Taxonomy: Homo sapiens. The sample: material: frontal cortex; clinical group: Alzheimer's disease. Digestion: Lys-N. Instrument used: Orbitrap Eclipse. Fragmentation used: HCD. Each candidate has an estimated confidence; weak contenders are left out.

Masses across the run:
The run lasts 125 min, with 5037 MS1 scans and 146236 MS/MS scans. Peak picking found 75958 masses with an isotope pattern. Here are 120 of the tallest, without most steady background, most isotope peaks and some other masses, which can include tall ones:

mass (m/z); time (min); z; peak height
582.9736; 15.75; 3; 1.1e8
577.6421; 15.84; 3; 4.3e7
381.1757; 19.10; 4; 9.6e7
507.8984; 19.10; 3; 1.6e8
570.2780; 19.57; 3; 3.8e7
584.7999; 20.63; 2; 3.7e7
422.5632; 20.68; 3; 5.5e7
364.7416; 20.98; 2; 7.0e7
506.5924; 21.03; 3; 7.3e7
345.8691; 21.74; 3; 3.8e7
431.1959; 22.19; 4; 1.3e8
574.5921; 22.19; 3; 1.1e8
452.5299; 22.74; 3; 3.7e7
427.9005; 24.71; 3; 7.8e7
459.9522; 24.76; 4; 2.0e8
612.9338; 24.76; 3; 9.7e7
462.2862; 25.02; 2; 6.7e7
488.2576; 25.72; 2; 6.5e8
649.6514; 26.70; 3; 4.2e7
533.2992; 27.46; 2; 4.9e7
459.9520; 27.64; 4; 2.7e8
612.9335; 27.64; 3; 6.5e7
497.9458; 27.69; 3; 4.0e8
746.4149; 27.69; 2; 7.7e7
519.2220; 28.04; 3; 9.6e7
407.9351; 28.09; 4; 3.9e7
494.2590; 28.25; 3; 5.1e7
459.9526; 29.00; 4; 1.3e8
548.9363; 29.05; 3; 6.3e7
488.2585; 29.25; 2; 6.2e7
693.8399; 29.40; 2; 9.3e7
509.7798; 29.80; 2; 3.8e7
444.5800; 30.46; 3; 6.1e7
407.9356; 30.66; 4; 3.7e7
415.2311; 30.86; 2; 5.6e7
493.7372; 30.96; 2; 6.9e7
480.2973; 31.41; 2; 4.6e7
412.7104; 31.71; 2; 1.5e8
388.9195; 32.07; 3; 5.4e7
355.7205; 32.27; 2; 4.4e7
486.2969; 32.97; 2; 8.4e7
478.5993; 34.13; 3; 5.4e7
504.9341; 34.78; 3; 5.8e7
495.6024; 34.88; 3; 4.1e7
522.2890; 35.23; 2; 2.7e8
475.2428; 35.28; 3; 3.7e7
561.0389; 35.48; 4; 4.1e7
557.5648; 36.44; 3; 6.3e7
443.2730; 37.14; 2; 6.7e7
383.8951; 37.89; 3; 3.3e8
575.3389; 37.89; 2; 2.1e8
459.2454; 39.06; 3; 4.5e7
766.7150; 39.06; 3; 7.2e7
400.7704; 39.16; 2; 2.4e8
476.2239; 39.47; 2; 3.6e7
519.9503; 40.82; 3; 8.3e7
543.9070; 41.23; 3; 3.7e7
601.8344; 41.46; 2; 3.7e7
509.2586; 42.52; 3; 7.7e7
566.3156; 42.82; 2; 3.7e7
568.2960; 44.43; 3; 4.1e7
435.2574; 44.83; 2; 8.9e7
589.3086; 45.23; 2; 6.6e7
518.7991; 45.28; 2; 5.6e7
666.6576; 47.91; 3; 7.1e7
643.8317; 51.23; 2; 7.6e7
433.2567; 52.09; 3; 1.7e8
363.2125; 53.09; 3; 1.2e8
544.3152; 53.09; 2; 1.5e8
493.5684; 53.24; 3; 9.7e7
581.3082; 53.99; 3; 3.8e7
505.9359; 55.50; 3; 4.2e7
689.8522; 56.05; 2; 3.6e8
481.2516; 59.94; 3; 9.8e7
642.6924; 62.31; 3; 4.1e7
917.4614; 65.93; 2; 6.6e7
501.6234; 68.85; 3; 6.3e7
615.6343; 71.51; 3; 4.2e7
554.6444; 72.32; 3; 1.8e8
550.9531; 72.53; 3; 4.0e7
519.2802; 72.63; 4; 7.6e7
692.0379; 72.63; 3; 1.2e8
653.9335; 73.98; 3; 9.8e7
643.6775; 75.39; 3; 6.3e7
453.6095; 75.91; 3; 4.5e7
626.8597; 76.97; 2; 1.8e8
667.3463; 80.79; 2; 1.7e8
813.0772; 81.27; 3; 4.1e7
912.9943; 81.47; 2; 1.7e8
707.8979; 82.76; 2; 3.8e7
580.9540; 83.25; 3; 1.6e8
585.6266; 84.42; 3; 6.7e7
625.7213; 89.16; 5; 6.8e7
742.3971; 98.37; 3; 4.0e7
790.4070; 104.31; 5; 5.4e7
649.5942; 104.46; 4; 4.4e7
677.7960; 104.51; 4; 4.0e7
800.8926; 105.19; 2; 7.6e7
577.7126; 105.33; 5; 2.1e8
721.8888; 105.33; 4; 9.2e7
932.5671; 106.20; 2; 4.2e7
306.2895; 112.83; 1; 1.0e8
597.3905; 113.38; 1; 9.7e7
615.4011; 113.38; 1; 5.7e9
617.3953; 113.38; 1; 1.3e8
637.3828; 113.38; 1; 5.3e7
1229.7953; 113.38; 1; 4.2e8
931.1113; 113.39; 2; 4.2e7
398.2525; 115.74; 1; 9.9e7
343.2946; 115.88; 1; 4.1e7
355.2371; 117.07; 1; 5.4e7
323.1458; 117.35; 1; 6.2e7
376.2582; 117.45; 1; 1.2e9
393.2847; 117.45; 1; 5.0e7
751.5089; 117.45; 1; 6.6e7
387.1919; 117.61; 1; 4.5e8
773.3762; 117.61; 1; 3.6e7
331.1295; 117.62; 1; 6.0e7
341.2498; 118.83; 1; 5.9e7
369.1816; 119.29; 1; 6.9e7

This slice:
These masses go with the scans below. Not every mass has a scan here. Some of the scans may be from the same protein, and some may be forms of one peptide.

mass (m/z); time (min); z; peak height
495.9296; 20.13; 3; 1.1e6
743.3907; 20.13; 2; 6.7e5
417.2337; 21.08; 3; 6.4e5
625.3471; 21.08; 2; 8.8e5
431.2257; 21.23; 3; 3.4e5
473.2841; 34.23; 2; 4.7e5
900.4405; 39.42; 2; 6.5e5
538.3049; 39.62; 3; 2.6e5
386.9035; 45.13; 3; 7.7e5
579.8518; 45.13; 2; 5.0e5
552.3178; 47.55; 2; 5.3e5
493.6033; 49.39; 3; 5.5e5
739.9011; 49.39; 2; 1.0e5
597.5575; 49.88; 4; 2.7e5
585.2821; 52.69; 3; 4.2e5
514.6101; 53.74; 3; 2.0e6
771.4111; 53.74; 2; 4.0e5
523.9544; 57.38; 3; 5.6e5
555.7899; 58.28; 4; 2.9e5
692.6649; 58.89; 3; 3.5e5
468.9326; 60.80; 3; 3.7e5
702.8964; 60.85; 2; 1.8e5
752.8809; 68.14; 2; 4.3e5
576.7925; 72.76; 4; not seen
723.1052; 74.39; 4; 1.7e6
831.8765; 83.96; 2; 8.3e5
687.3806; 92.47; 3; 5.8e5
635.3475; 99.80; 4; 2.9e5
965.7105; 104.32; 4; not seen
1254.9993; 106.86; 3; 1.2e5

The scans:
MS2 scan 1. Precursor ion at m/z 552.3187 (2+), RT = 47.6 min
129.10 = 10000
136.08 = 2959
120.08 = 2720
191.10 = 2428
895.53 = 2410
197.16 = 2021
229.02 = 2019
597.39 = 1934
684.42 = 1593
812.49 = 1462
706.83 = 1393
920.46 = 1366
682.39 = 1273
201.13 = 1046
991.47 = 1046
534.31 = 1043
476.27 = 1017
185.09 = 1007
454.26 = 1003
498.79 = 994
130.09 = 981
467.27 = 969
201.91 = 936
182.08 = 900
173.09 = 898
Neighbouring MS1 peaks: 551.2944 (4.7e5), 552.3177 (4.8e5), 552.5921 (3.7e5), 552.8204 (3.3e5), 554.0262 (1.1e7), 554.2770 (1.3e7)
Peak identities:
191.10: y2
597.39: b5
684.42: b6
812.49: b7
173.09: y2-H2O
895.53: b8-H2O
498.79: b9-H2O(2+)
Best candidate: KIIELSQTTA
Match confidence: good
From: Neural cell adhesion molecule 2 (NCAM2, O15394)

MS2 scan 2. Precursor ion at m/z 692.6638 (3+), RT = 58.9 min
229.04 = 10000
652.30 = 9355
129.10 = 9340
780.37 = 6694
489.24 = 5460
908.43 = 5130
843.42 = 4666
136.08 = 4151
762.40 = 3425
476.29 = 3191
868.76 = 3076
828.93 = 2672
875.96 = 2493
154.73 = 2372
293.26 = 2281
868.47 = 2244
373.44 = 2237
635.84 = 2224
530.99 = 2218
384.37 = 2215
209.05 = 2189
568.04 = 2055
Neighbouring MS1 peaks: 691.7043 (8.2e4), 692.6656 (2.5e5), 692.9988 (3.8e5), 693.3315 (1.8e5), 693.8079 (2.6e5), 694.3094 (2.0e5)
Peak identities:
489.24: y4
652.30: y5
780.37: y6
908.43: y7
476.29: b4
762.40: b7
136.08: imm. Y
Best candidate: KTFVSQASATM(+15.99)QQYAQRD
Match confidence: good
From: Oxidation resistance protein 1 (OXR1, Q8N573)

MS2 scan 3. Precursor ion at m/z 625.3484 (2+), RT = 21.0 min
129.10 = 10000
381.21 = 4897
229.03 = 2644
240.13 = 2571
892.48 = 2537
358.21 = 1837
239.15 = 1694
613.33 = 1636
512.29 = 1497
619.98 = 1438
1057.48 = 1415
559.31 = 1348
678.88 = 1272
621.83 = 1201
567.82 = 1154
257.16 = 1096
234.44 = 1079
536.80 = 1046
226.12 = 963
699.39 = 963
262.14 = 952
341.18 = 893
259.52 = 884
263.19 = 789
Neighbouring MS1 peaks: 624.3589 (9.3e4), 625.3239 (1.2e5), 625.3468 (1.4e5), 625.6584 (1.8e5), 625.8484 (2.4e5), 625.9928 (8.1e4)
Peak identities:
381.21: y4
892.48: y9
257.16: b2
358.21: b3
567.82: b11(2+)
239.15: b2-H2O
240.13: b2-NH3
341.18: b3-NH3
559.31: b11-NH3(2+)
Best candidate: KQTPQASKPPAP
Match confidence: good
From: Oxidation resistance protein 1 (OXR1, Q8N573)

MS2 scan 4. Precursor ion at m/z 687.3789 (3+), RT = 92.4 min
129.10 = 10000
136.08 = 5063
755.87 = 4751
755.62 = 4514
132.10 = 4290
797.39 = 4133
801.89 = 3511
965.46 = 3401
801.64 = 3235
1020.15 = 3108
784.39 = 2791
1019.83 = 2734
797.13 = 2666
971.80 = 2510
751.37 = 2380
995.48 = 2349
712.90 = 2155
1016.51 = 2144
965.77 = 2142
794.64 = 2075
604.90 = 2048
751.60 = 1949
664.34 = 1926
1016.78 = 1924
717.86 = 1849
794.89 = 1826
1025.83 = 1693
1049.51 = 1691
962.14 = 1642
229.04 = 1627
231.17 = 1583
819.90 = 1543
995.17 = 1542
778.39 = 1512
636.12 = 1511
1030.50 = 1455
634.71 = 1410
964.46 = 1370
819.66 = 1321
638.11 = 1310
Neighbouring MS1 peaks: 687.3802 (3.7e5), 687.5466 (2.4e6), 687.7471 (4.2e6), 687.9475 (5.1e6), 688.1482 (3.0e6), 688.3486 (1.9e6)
Peak identities:
231.17: y2
712.90: b14(2+)
136.08: imm. Y
Best candidate: KLSITKQDDGGAPILEYIV
Match confidence: tentative
From: Neural cell adhesion molecule 2 (NCAM2, O15394), if the peptide is right

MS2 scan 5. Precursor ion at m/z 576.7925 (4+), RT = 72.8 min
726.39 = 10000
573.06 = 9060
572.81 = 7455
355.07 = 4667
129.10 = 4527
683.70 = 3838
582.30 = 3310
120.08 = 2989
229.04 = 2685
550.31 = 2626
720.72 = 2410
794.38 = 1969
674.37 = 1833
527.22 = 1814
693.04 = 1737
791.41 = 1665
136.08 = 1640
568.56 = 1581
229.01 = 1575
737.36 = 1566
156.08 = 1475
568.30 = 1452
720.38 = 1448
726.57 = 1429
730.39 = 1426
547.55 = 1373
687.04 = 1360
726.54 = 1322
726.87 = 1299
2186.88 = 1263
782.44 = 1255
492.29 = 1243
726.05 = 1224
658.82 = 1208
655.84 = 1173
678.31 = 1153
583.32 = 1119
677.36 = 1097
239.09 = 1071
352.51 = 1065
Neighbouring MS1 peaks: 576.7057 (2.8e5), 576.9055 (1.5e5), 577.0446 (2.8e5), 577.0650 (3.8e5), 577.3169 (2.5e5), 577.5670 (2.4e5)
Peak identities:
156.08: y1
527.22: y6
737.36: y8
794.38: y9
550.31: b5
791.41: b8
582.30: b11(2+)
655.84: b12(2+)
120.08: imm. F
Best candidate: KGQHVPGSPFQFTVGPLGEGGAH
Match confidence: good
From: Filamin-A (FLNA, P21333)

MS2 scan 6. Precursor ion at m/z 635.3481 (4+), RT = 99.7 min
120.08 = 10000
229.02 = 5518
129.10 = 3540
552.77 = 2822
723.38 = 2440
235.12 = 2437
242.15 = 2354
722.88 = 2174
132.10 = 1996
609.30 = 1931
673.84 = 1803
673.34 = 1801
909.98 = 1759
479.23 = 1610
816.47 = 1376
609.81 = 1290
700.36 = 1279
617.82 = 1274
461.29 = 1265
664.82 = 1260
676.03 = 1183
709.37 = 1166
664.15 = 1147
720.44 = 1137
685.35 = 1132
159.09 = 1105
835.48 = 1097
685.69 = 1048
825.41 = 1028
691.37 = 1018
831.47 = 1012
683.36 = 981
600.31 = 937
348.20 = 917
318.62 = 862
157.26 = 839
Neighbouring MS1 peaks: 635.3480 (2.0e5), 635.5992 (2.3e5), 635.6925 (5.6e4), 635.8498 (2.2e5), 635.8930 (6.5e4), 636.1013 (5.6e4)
Peak identities:
132.10: y1
720.44: y6
479.23: b9(2+)
552.77: b10(2+)
609.30: b11(2+)
673.34: b12(2+)
722.88: b13(2+)
909.98: b16(2+)
242.15: y2-H2O
831.47: y7-NH3
120.08: b3-H2O(2+)
600.31: b11-H2O(2+)
664.82: b12-NH3(2+)
235.12: PH internal
461.29: PHII internal
723.38: b13(2+)+i
Best candidate: KAGEDEKQAFLQVFVQPHIIQL
Match confidence: good
From: Neural cell adhesion molecule 2 (NCAM2, O15394)

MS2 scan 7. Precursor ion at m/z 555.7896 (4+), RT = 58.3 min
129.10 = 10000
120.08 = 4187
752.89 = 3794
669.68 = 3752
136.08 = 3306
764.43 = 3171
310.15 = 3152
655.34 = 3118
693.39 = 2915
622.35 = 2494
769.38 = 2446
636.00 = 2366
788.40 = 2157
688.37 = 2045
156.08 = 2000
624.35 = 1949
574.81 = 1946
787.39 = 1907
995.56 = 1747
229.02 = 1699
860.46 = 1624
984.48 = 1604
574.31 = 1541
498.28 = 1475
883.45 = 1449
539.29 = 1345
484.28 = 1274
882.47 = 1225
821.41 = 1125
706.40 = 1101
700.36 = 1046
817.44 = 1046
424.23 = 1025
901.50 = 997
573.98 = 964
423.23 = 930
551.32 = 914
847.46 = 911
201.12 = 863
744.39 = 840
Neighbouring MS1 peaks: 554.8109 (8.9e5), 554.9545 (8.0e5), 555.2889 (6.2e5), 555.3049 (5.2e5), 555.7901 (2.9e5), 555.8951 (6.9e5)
Peak identities:
156.08: y1
310.15: y3
423.23: y4
136.08: imm. Y
Best candidate: KLTDIINNDHENVKYLPGH
Match confidence: tentative
From: Glycerol-3-phosphate dehydrogenase 1-like protein (GPD1L, Q8N335), if the peptide is right

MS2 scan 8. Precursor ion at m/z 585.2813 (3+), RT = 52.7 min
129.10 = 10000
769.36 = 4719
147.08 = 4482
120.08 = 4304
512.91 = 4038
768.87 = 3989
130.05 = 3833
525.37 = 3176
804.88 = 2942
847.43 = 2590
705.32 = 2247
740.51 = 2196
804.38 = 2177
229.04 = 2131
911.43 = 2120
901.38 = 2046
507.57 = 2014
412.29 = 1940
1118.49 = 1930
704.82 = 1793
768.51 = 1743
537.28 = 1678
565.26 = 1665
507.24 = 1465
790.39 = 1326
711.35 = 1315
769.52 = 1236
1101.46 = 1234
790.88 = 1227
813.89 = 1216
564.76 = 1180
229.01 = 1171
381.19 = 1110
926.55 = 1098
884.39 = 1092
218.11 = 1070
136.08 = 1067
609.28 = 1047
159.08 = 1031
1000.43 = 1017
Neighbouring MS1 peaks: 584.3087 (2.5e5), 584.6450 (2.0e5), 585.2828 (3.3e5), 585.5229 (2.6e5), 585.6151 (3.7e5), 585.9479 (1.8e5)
Peak identities:
147.08: y1
218.11: y2
884.39: y7
1118.49: y9
609.28: y10(2+)
537.28: b5
711.35: b12(2+)
768.87: b13(2+)
804.38: b14(2+)
130.05: y1-NH3
1101.46: y9-NH3
120.08: imm. F
804.88: b14(2+)+i
Best candidate: KGFGFVSFERHEDAQ
Match confidence: good
From: Polyadenylate-binding protein 1 (PABPC1, P11940) (or a close relative)

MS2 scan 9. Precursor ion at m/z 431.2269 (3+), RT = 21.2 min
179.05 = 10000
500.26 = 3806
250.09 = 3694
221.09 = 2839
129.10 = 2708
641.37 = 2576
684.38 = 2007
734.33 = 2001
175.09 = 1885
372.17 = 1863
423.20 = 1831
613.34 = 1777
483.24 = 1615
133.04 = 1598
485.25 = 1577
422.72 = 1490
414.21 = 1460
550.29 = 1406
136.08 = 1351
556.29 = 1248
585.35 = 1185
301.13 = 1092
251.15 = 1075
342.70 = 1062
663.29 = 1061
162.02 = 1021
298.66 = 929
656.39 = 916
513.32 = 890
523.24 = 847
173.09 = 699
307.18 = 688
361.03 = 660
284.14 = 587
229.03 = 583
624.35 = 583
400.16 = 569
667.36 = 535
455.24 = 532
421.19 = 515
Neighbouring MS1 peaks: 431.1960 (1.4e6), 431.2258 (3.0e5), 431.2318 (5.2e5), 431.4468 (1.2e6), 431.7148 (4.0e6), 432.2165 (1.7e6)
Peak identities: none made
Best candidate: unidentified

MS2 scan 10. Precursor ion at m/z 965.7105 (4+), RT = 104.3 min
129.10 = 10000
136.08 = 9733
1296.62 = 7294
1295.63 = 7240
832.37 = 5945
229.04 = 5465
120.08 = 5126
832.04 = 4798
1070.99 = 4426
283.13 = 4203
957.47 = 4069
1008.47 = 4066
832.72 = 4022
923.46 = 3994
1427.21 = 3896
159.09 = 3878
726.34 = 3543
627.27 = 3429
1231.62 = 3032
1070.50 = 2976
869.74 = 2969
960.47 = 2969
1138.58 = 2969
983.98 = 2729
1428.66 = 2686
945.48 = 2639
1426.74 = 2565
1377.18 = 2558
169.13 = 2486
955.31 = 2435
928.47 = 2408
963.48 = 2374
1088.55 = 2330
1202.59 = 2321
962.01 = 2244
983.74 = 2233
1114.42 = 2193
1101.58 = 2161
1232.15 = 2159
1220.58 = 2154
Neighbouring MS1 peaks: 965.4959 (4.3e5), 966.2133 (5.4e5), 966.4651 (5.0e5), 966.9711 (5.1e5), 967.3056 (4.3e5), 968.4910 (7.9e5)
Peak identities:
283.13: y2
1138.58: b12
1088.55: b21(2+)
1202.59: b23(2+)
1295.63: b25(2+)
1377.18: b26(2+)
627.27: PVEGDE internal
120.08: imm. F
136.08: imm. Y
Best candidate: KGHGFITPADGGPDIFLHISDVEGEYVPVEGDEVTY
Match confidence: tentative
From: Calcium-regulated heat-stable protein 1 (CARHSP1, Q9Y2V2), if the peptide is right

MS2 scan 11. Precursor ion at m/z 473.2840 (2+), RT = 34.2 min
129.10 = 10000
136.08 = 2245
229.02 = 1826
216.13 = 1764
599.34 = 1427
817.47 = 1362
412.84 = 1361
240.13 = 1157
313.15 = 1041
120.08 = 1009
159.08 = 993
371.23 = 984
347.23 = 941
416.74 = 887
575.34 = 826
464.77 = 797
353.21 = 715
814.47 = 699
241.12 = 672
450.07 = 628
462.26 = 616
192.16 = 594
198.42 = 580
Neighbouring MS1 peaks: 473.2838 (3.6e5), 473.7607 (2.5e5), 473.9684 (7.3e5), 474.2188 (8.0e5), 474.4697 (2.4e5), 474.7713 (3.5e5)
Peak identities:
347.23: y3
462.26: y4
575.34: y5
817.47: y7
371.23: b3
599.34: b5
814.47: b7
240.13: b2-H2O
241.12: b2-NH3
464.77: precursor-NH3(2+)
Best candidate: KEILDSKI
Match confidence: firm
From: Oxidation resistance protein 1 (OXR1, Q8N573)

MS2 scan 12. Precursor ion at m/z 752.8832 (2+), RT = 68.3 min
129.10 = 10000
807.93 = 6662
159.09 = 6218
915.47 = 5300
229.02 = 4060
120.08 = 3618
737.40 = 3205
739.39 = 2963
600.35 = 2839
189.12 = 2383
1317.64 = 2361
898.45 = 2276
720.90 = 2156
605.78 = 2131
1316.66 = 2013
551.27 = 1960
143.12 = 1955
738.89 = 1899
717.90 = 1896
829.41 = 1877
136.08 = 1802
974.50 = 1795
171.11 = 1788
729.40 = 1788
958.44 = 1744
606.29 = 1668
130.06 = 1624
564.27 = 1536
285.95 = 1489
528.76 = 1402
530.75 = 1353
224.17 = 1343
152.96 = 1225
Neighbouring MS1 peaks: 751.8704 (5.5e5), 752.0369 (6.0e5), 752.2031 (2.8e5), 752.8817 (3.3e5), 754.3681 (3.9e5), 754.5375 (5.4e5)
Peak identities:
189.12: y2
600.35: b5
915.47: b9
171.11: y2-H2O
898.45: b9-NH3
159.09: imm. W
Best candidate: KVC(+57.02)IVGSGNWGSAVA
Match confidence: good
From: Glycerol-3-phosphate dehydrogenase 1-like protein (GPD1L, Q8N335)

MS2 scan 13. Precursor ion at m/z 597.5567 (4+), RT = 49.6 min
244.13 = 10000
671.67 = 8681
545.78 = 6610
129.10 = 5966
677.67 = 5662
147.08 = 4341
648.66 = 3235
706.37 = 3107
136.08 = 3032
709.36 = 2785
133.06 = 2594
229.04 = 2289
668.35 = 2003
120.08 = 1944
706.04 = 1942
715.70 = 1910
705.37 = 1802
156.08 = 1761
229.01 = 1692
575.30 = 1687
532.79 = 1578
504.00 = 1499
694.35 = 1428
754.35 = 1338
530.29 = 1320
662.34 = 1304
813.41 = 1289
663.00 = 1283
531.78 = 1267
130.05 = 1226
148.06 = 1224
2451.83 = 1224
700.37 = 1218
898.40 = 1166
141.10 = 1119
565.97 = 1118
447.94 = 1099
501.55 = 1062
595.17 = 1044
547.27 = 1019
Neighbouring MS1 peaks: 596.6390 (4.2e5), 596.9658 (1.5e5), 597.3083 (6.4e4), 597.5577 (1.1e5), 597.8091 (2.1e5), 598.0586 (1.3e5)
Peak identities: none made
Best candidate: none found

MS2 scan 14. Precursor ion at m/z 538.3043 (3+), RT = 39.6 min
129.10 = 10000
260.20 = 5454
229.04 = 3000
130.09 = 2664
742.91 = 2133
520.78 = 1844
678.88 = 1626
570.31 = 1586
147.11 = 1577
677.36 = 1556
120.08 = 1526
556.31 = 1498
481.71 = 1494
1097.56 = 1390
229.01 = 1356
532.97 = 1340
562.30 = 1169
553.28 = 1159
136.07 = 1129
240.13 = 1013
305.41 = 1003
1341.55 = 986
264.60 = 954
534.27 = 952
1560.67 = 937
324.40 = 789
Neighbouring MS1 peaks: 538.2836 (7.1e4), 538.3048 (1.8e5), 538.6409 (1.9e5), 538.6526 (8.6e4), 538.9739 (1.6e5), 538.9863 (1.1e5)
Peak identities:
147.11: y1
260.20: y2
678.88: y12(2+)
742.91: y13(2+)
520.78: b9(2+)
570.31: b10(2+)
677.36: b12(2+)
129.10: y1-H2O
130.09: y1-NH3
240.13: b2-NH3
120.08: b2-H2O(2+)
Best candidate: KQLERGDVNVVDLK
Match confidence: good
From: Dual specificity calcium/calmodulin-dependent 3',5'-cyclic nucleotide phosphodiesterase 1A (PDE1A, P54750)

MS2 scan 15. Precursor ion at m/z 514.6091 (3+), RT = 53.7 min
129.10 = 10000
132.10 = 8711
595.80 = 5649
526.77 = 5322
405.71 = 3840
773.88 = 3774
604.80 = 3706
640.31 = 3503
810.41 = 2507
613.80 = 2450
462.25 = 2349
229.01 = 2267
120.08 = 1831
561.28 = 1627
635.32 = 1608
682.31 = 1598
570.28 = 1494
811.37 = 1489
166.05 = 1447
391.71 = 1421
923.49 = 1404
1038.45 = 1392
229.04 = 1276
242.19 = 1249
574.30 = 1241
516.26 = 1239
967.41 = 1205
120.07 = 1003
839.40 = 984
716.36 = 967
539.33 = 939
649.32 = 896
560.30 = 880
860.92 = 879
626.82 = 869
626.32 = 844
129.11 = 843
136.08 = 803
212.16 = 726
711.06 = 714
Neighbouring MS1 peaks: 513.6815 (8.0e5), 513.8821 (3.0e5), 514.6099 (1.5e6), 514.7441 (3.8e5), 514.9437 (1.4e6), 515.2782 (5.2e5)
Peak identities:
132.10: y1
242.19: b2
810.41: b8
405.71: b8(2+)
923.49: b9
462.25: b9(2+)
526.77: b10(2+)
570.28: b11(2+)
613.80: b12(2+)
649.32: b13(2+)
561.28: b11-H2O(2+)
604.80: b12-H2O(2+)
640.31: b13-H2O(2+)
Best candidate: KITSADGHIESSALL
Match confidence: firm
From: Oxidation resistance protein 1 (OXR1, Q8N573)

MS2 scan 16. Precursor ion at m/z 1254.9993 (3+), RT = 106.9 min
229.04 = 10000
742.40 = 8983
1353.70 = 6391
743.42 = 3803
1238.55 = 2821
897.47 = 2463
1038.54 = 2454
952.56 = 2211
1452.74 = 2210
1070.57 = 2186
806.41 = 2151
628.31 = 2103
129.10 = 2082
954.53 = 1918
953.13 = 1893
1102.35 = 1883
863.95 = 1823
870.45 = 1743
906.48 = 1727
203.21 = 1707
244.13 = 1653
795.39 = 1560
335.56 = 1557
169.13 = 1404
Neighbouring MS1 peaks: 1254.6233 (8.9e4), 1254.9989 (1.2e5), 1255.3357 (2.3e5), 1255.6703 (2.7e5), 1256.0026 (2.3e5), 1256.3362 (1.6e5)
Peak identities:
1353.70: y12
1452.74: y13
742.40: b8
952.56: b10
806.41: b16(2+)
906.48: b18(2+)
897.47: b18-H2O(2+)
244.13: VGS internal
Best candidate: KVGSAADIPINISETDLSLLTATVVPPSGREEPC(+57.02)LL
Match confidence: tentative
From: Filamin-A (FLNA, P21333), if the peptide is right

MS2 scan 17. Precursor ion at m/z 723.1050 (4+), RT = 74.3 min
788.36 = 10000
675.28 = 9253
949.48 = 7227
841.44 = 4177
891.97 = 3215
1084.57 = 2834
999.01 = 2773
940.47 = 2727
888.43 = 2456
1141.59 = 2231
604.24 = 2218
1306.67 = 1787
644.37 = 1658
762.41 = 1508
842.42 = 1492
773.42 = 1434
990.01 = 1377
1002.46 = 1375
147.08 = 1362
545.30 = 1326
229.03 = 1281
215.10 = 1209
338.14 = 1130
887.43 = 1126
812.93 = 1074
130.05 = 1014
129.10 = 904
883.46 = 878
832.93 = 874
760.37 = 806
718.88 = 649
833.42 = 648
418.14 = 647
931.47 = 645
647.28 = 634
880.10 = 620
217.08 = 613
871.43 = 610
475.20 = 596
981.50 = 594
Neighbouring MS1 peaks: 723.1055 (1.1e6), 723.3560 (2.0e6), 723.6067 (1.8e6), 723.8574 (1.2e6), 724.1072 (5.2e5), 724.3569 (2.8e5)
Peak identities:
147.08: y1
675.28: y6
788.36: y7
887.43: y8
883.46: b7
130.05: y1-NH3
888.43: y8+i
Best candidate: KTTYFEIFTAGAGTGEVEVVIQDPMGQ at M+1
Match confidence: tentative
From: Filamin-A (FLNA, P21333), if the peptide is right

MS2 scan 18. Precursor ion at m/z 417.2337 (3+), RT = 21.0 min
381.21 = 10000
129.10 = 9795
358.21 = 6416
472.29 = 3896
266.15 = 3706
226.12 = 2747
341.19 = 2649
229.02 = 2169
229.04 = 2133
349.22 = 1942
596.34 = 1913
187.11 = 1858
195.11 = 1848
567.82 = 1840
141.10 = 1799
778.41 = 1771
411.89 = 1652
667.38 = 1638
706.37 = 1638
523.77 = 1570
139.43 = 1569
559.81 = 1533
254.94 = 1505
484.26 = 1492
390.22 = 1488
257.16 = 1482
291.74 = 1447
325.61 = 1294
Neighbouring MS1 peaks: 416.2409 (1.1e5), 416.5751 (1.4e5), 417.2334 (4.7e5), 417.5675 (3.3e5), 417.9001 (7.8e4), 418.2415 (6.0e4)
Same neutral mass as scan 3, in a different charge state and at about the same time. Recurring here: scan 3's b2, b3, b11(2+) and y4.
Peak identities:
187.11: y2
381.21: y4
596.34: y6
667.38: y7
257.16: b2
358.21: b3
567.82: b11(2+)
266.15: y3-H2O
778.41: y8-NH3
341.19: b3-NH3
Best candidate: KQTPQASKPPAP
Match confidence: firm
From: Oxidation resistance protein 1 (OXR1, Q8N573)

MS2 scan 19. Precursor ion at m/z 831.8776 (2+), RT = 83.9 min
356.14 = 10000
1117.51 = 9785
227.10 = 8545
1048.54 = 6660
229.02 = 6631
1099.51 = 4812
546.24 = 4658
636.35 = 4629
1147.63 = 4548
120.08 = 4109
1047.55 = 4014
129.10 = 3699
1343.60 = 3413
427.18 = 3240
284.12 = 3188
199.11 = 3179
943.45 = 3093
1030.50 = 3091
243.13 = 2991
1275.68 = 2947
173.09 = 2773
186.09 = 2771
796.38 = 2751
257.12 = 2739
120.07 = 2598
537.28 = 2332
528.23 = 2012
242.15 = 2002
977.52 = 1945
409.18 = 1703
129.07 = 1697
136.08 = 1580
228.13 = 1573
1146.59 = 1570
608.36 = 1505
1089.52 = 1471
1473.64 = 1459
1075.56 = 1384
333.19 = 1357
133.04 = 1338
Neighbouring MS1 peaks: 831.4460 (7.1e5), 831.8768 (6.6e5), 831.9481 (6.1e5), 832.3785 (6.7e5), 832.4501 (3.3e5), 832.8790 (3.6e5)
Peak identities:
120.07: y1
546.24: y5
333.19: b3
537.28: b5
636.35: b6
796.38: b7
943.45: b8
1117.51: b10
1343.60: b12
173.09: y2-H2O
528.23: y5-H2O
1099.51: b10-H2O
608.36: a6
1089.52: a10
356.14: PEE internal
427.18: PEEA internal
120.08: imm. F
133.04: imm. C(cam)
Best candidate: KGFGFVC(+57.02)FSSPEEAT
Match confidence: firm
From: Polyadenylate-binding protein 1 (PABPC1, P11940) (or a close relative)

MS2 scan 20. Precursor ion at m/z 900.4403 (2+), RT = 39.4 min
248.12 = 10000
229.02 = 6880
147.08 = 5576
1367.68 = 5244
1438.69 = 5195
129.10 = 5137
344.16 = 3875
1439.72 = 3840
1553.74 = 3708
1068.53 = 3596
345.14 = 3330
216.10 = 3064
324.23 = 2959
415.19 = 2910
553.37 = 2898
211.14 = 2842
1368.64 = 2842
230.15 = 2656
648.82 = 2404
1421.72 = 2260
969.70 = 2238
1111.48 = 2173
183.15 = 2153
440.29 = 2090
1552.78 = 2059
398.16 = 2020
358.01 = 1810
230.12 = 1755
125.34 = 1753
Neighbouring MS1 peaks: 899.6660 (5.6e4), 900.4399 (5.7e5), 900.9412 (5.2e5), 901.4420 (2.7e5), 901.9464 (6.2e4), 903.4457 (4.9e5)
Peak identities:
147.08: y1
248.12: y2
230.15: b2
440.29: b4
553.37: b5
648.82: b11(2+)
1367.68: b12
230.12: y2-H2O
344.16: y3-H2O
345.14: y3-NH3
415.19: y4-H2O
183.15: PI-CO internal
211.14: PI internal
216.10: NT internal
324.23: PII internal
Best candidate: KTPIIEEEQNNAANTQ
Match confidence: firm
From: Oxidation resistance protein 1 (OXR1, Q8N573)

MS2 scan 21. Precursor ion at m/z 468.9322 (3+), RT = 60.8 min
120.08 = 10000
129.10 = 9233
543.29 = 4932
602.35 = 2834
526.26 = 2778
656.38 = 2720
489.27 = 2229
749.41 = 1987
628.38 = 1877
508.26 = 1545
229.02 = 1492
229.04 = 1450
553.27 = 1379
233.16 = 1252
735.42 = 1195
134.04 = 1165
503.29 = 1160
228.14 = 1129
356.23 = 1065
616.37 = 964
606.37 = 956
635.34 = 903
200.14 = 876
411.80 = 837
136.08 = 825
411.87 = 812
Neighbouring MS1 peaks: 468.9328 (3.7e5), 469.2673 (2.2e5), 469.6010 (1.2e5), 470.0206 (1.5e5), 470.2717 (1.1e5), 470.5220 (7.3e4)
Peak identities:
134.04: y1
489.27: y4
602.35: y5
749.41: y6
543.29: b6
656.38: b7
526.26: b6-NH3
628.38: a7
356.23: IKN internal
120.08: imm. F
Best candidate: KSGVGNIFIKNLD
Match confidence: good
From: Polyadenylate-binding protein 1 (PABPC1, P11940) (or a close relative)

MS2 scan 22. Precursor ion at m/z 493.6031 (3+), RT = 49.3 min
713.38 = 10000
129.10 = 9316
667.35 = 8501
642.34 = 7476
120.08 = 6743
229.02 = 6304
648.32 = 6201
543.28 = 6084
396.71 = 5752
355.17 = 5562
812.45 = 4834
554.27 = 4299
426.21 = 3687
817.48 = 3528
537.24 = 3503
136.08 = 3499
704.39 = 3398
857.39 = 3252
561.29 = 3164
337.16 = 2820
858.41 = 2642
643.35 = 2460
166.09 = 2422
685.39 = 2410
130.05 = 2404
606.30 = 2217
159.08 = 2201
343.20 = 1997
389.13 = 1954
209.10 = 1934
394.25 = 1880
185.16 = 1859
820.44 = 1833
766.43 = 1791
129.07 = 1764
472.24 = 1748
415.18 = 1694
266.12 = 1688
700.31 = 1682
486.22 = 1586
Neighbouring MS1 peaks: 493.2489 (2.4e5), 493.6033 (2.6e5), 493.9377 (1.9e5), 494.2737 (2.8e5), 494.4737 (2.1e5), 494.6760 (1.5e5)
Peak identities:
355.17: y3
426.21: y4
554.27: y5
667.35: y6
766.43: y7
343.20: b3
472.24: b4
543.28: b5
713.38: b7
812.45: b8
337.16: y3-H2O
537.24: y5-NH3
820.44: y8-NH3
685.39: a7
209.10: AH internal
266.12: HQ internal
415.18: VDEA internal
Best candidate: KVDEAVAVLQAHQA
Match confidence: firm
From: Polyadenylate-binding protein 1 (PABPC1, P11940) (or a close relative)

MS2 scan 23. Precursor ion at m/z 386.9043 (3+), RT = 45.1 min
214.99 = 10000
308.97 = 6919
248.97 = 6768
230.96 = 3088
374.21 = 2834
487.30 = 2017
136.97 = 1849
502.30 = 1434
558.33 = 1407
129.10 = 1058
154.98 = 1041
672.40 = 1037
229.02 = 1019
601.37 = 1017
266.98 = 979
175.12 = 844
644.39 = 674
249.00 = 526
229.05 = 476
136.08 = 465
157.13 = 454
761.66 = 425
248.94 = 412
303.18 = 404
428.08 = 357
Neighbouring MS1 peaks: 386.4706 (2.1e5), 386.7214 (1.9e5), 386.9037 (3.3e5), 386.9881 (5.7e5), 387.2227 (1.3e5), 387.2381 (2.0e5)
Peak identities:
175.12: y1
303.18: y2
374.21: y3
487.30: y4
558.33: y5
502.30: b4
601.37: b5
672.40: b6
136.08: imm. Y
Best candidate: KPLYVALAQR
Match confidence: firm
From: Polyadenylate-binding protein 1 (PABPC1, P11940) (or a close relative)

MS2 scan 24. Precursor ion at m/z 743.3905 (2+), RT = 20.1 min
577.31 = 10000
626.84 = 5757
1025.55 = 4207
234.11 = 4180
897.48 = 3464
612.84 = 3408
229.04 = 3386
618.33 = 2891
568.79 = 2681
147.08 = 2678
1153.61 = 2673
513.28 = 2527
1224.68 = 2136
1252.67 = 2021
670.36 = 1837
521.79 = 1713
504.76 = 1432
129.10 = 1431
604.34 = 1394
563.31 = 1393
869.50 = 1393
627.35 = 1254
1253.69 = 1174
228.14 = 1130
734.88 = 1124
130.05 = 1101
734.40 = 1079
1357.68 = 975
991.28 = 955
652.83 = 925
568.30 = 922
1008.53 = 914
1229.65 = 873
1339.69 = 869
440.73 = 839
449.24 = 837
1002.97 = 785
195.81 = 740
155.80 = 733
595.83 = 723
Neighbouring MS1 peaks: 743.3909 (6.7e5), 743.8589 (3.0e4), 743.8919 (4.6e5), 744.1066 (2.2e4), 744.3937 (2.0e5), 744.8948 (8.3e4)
Peak identities:
147.08: y1
234.11: y2
1357.68: y11
670.36: b5
897.48: b7
449.24: b7(2+)
1025.55: b8
513.28: b8(2+)
1153.61: b9
577.31: b9(2+)
1252.67: b10
626.84: b10(2+)
1339.69: b11
130.05: y1-NH3
440.73: b7-NH3(2+)
1008.53: b8-NH3
504.76: b8-NH3(2+)
568.30: b9-H2O(2+)
568.79: b9-NH3(2+)
618.33: b10-NH3(2+)
1224.68: a10
734.88: precursor-NH3(2+)
228.14: NI internal
Best candidate: KQQRENIQQVSQ
Match confidence: firm
From: Oxidation resistance protein 1 (OXR1, Q8N573)

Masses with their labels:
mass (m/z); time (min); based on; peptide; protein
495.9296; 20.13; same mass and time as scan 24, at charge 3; KQQRENIQQVSQ; OXR1
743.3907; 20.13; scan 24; KQQRENIQQVSQ; OXR1
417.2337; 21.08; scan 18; KQTPQASKPPAP; OXR1
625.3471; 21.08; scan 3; KQTPQASKPPAP; OXR1
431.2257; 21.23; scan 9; unknown; -
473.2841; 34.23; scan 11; KEILDSKI; OXR1
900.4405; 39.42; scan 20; KTPIIEEEQNNAANTQ; OXR1
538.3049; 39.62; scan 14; KQLERGDVNVVDLK; PDE1A
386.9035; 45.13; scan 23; KPLYVALAQR; PABPC1 (or a close relative)
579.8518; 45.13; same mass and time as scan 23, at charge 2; KPLYVALAQR; PABPC1 (or a close relative)
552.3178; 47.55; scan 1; KIIELSQTTA; NCAM2
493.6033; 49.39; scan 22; KVDEAVAVLQAHQA; PABPC1 (or a close relative)
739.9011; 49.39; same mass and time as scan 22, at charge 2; KVDEAVAVLQAHQA; PABPC1 (or a close relative)
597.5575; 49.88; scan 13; unknown; -
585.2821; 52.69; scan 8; KGFGFVSFERHEDAQ; PABPC1 (or a close relative)
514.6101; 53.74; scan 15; KITSADGHIESSALL; OXR1
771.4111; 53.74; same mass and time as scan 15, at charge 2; KITSADGHIESSALL; OXR1
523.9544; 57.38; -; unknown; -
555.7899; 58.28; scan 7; KLTDIINNDHENVKYLPGH (uncertain); GPD1L, if the peptide is right
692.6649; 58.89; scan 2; KTFVSQASATM(+15.99)QQYAQRD; OXR1
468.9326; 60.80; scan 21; KSGVGNIFIKNLD; PABPC1 (or a close relative)
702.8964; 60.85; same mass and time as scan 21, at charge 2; KSGVGNIFIKNLD; PABPC1 (or a close relative)
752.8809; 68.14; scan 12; KVC(+57.02)IVGSGNWGSAVA; GPD1L
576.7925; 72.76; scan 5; KGQHVPGSPFQFTVGPLGEGGAH; FLNA
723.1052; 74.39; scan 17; KTTYFEIFTAGAGTGEVEVVIQDPMGQ at M+1 (uncertain); FLNA, if the peptide is right
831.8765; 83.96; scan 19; KGFGFVC(+57.02)FSSPEEAT; PABPC1 (or a close relative)
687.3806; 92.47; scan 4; KLSITKQDDGGAPILEYIV (uncertain); NCAM2, if the peptide is right
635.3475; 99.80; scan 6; KAGEDEKQAFLQVFVQPHIIQL; NCAM2
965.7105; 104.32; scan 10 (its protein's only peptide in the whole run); KGHGFITPADGGPDIFLHISDVEGEYVPVEGDEVTY (uncertain); CARHSP1, if the peptide is right (rests on one peptide)
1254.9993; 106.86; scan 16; KVGSAADIPINISETDLSLLTATVVPPSGREEPC(+57.02)LL (uncertain); FLNA, if the peptide is right

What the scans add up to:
- Scans 1 and 6: 2 peptides of Neural cell adhesion molecule 2 (NCAM2, O15394). These scans cover residues 286-307 and 503-512 of its 837 residues. Scan 4 may belong here too.
- Scans 2, 3, 11, 15, 18, 20 and 24: 6 peptides of Oxidation resistance protein 1 (OXR1, Q8N573). These scans cover residues 32-59, 275-282, 516-527, 533-547 and 569-586 of its 874 residues.
- Scans 8, 19, 21, 22 and 23: 5 peptides of Polyadenylate-binding protein 1 (PABPC1, P11940). These scans cover residues 95-107, 231-245, 333-347, 361-370 and 606-619 of its 636 residues. Each could also come from a close relative.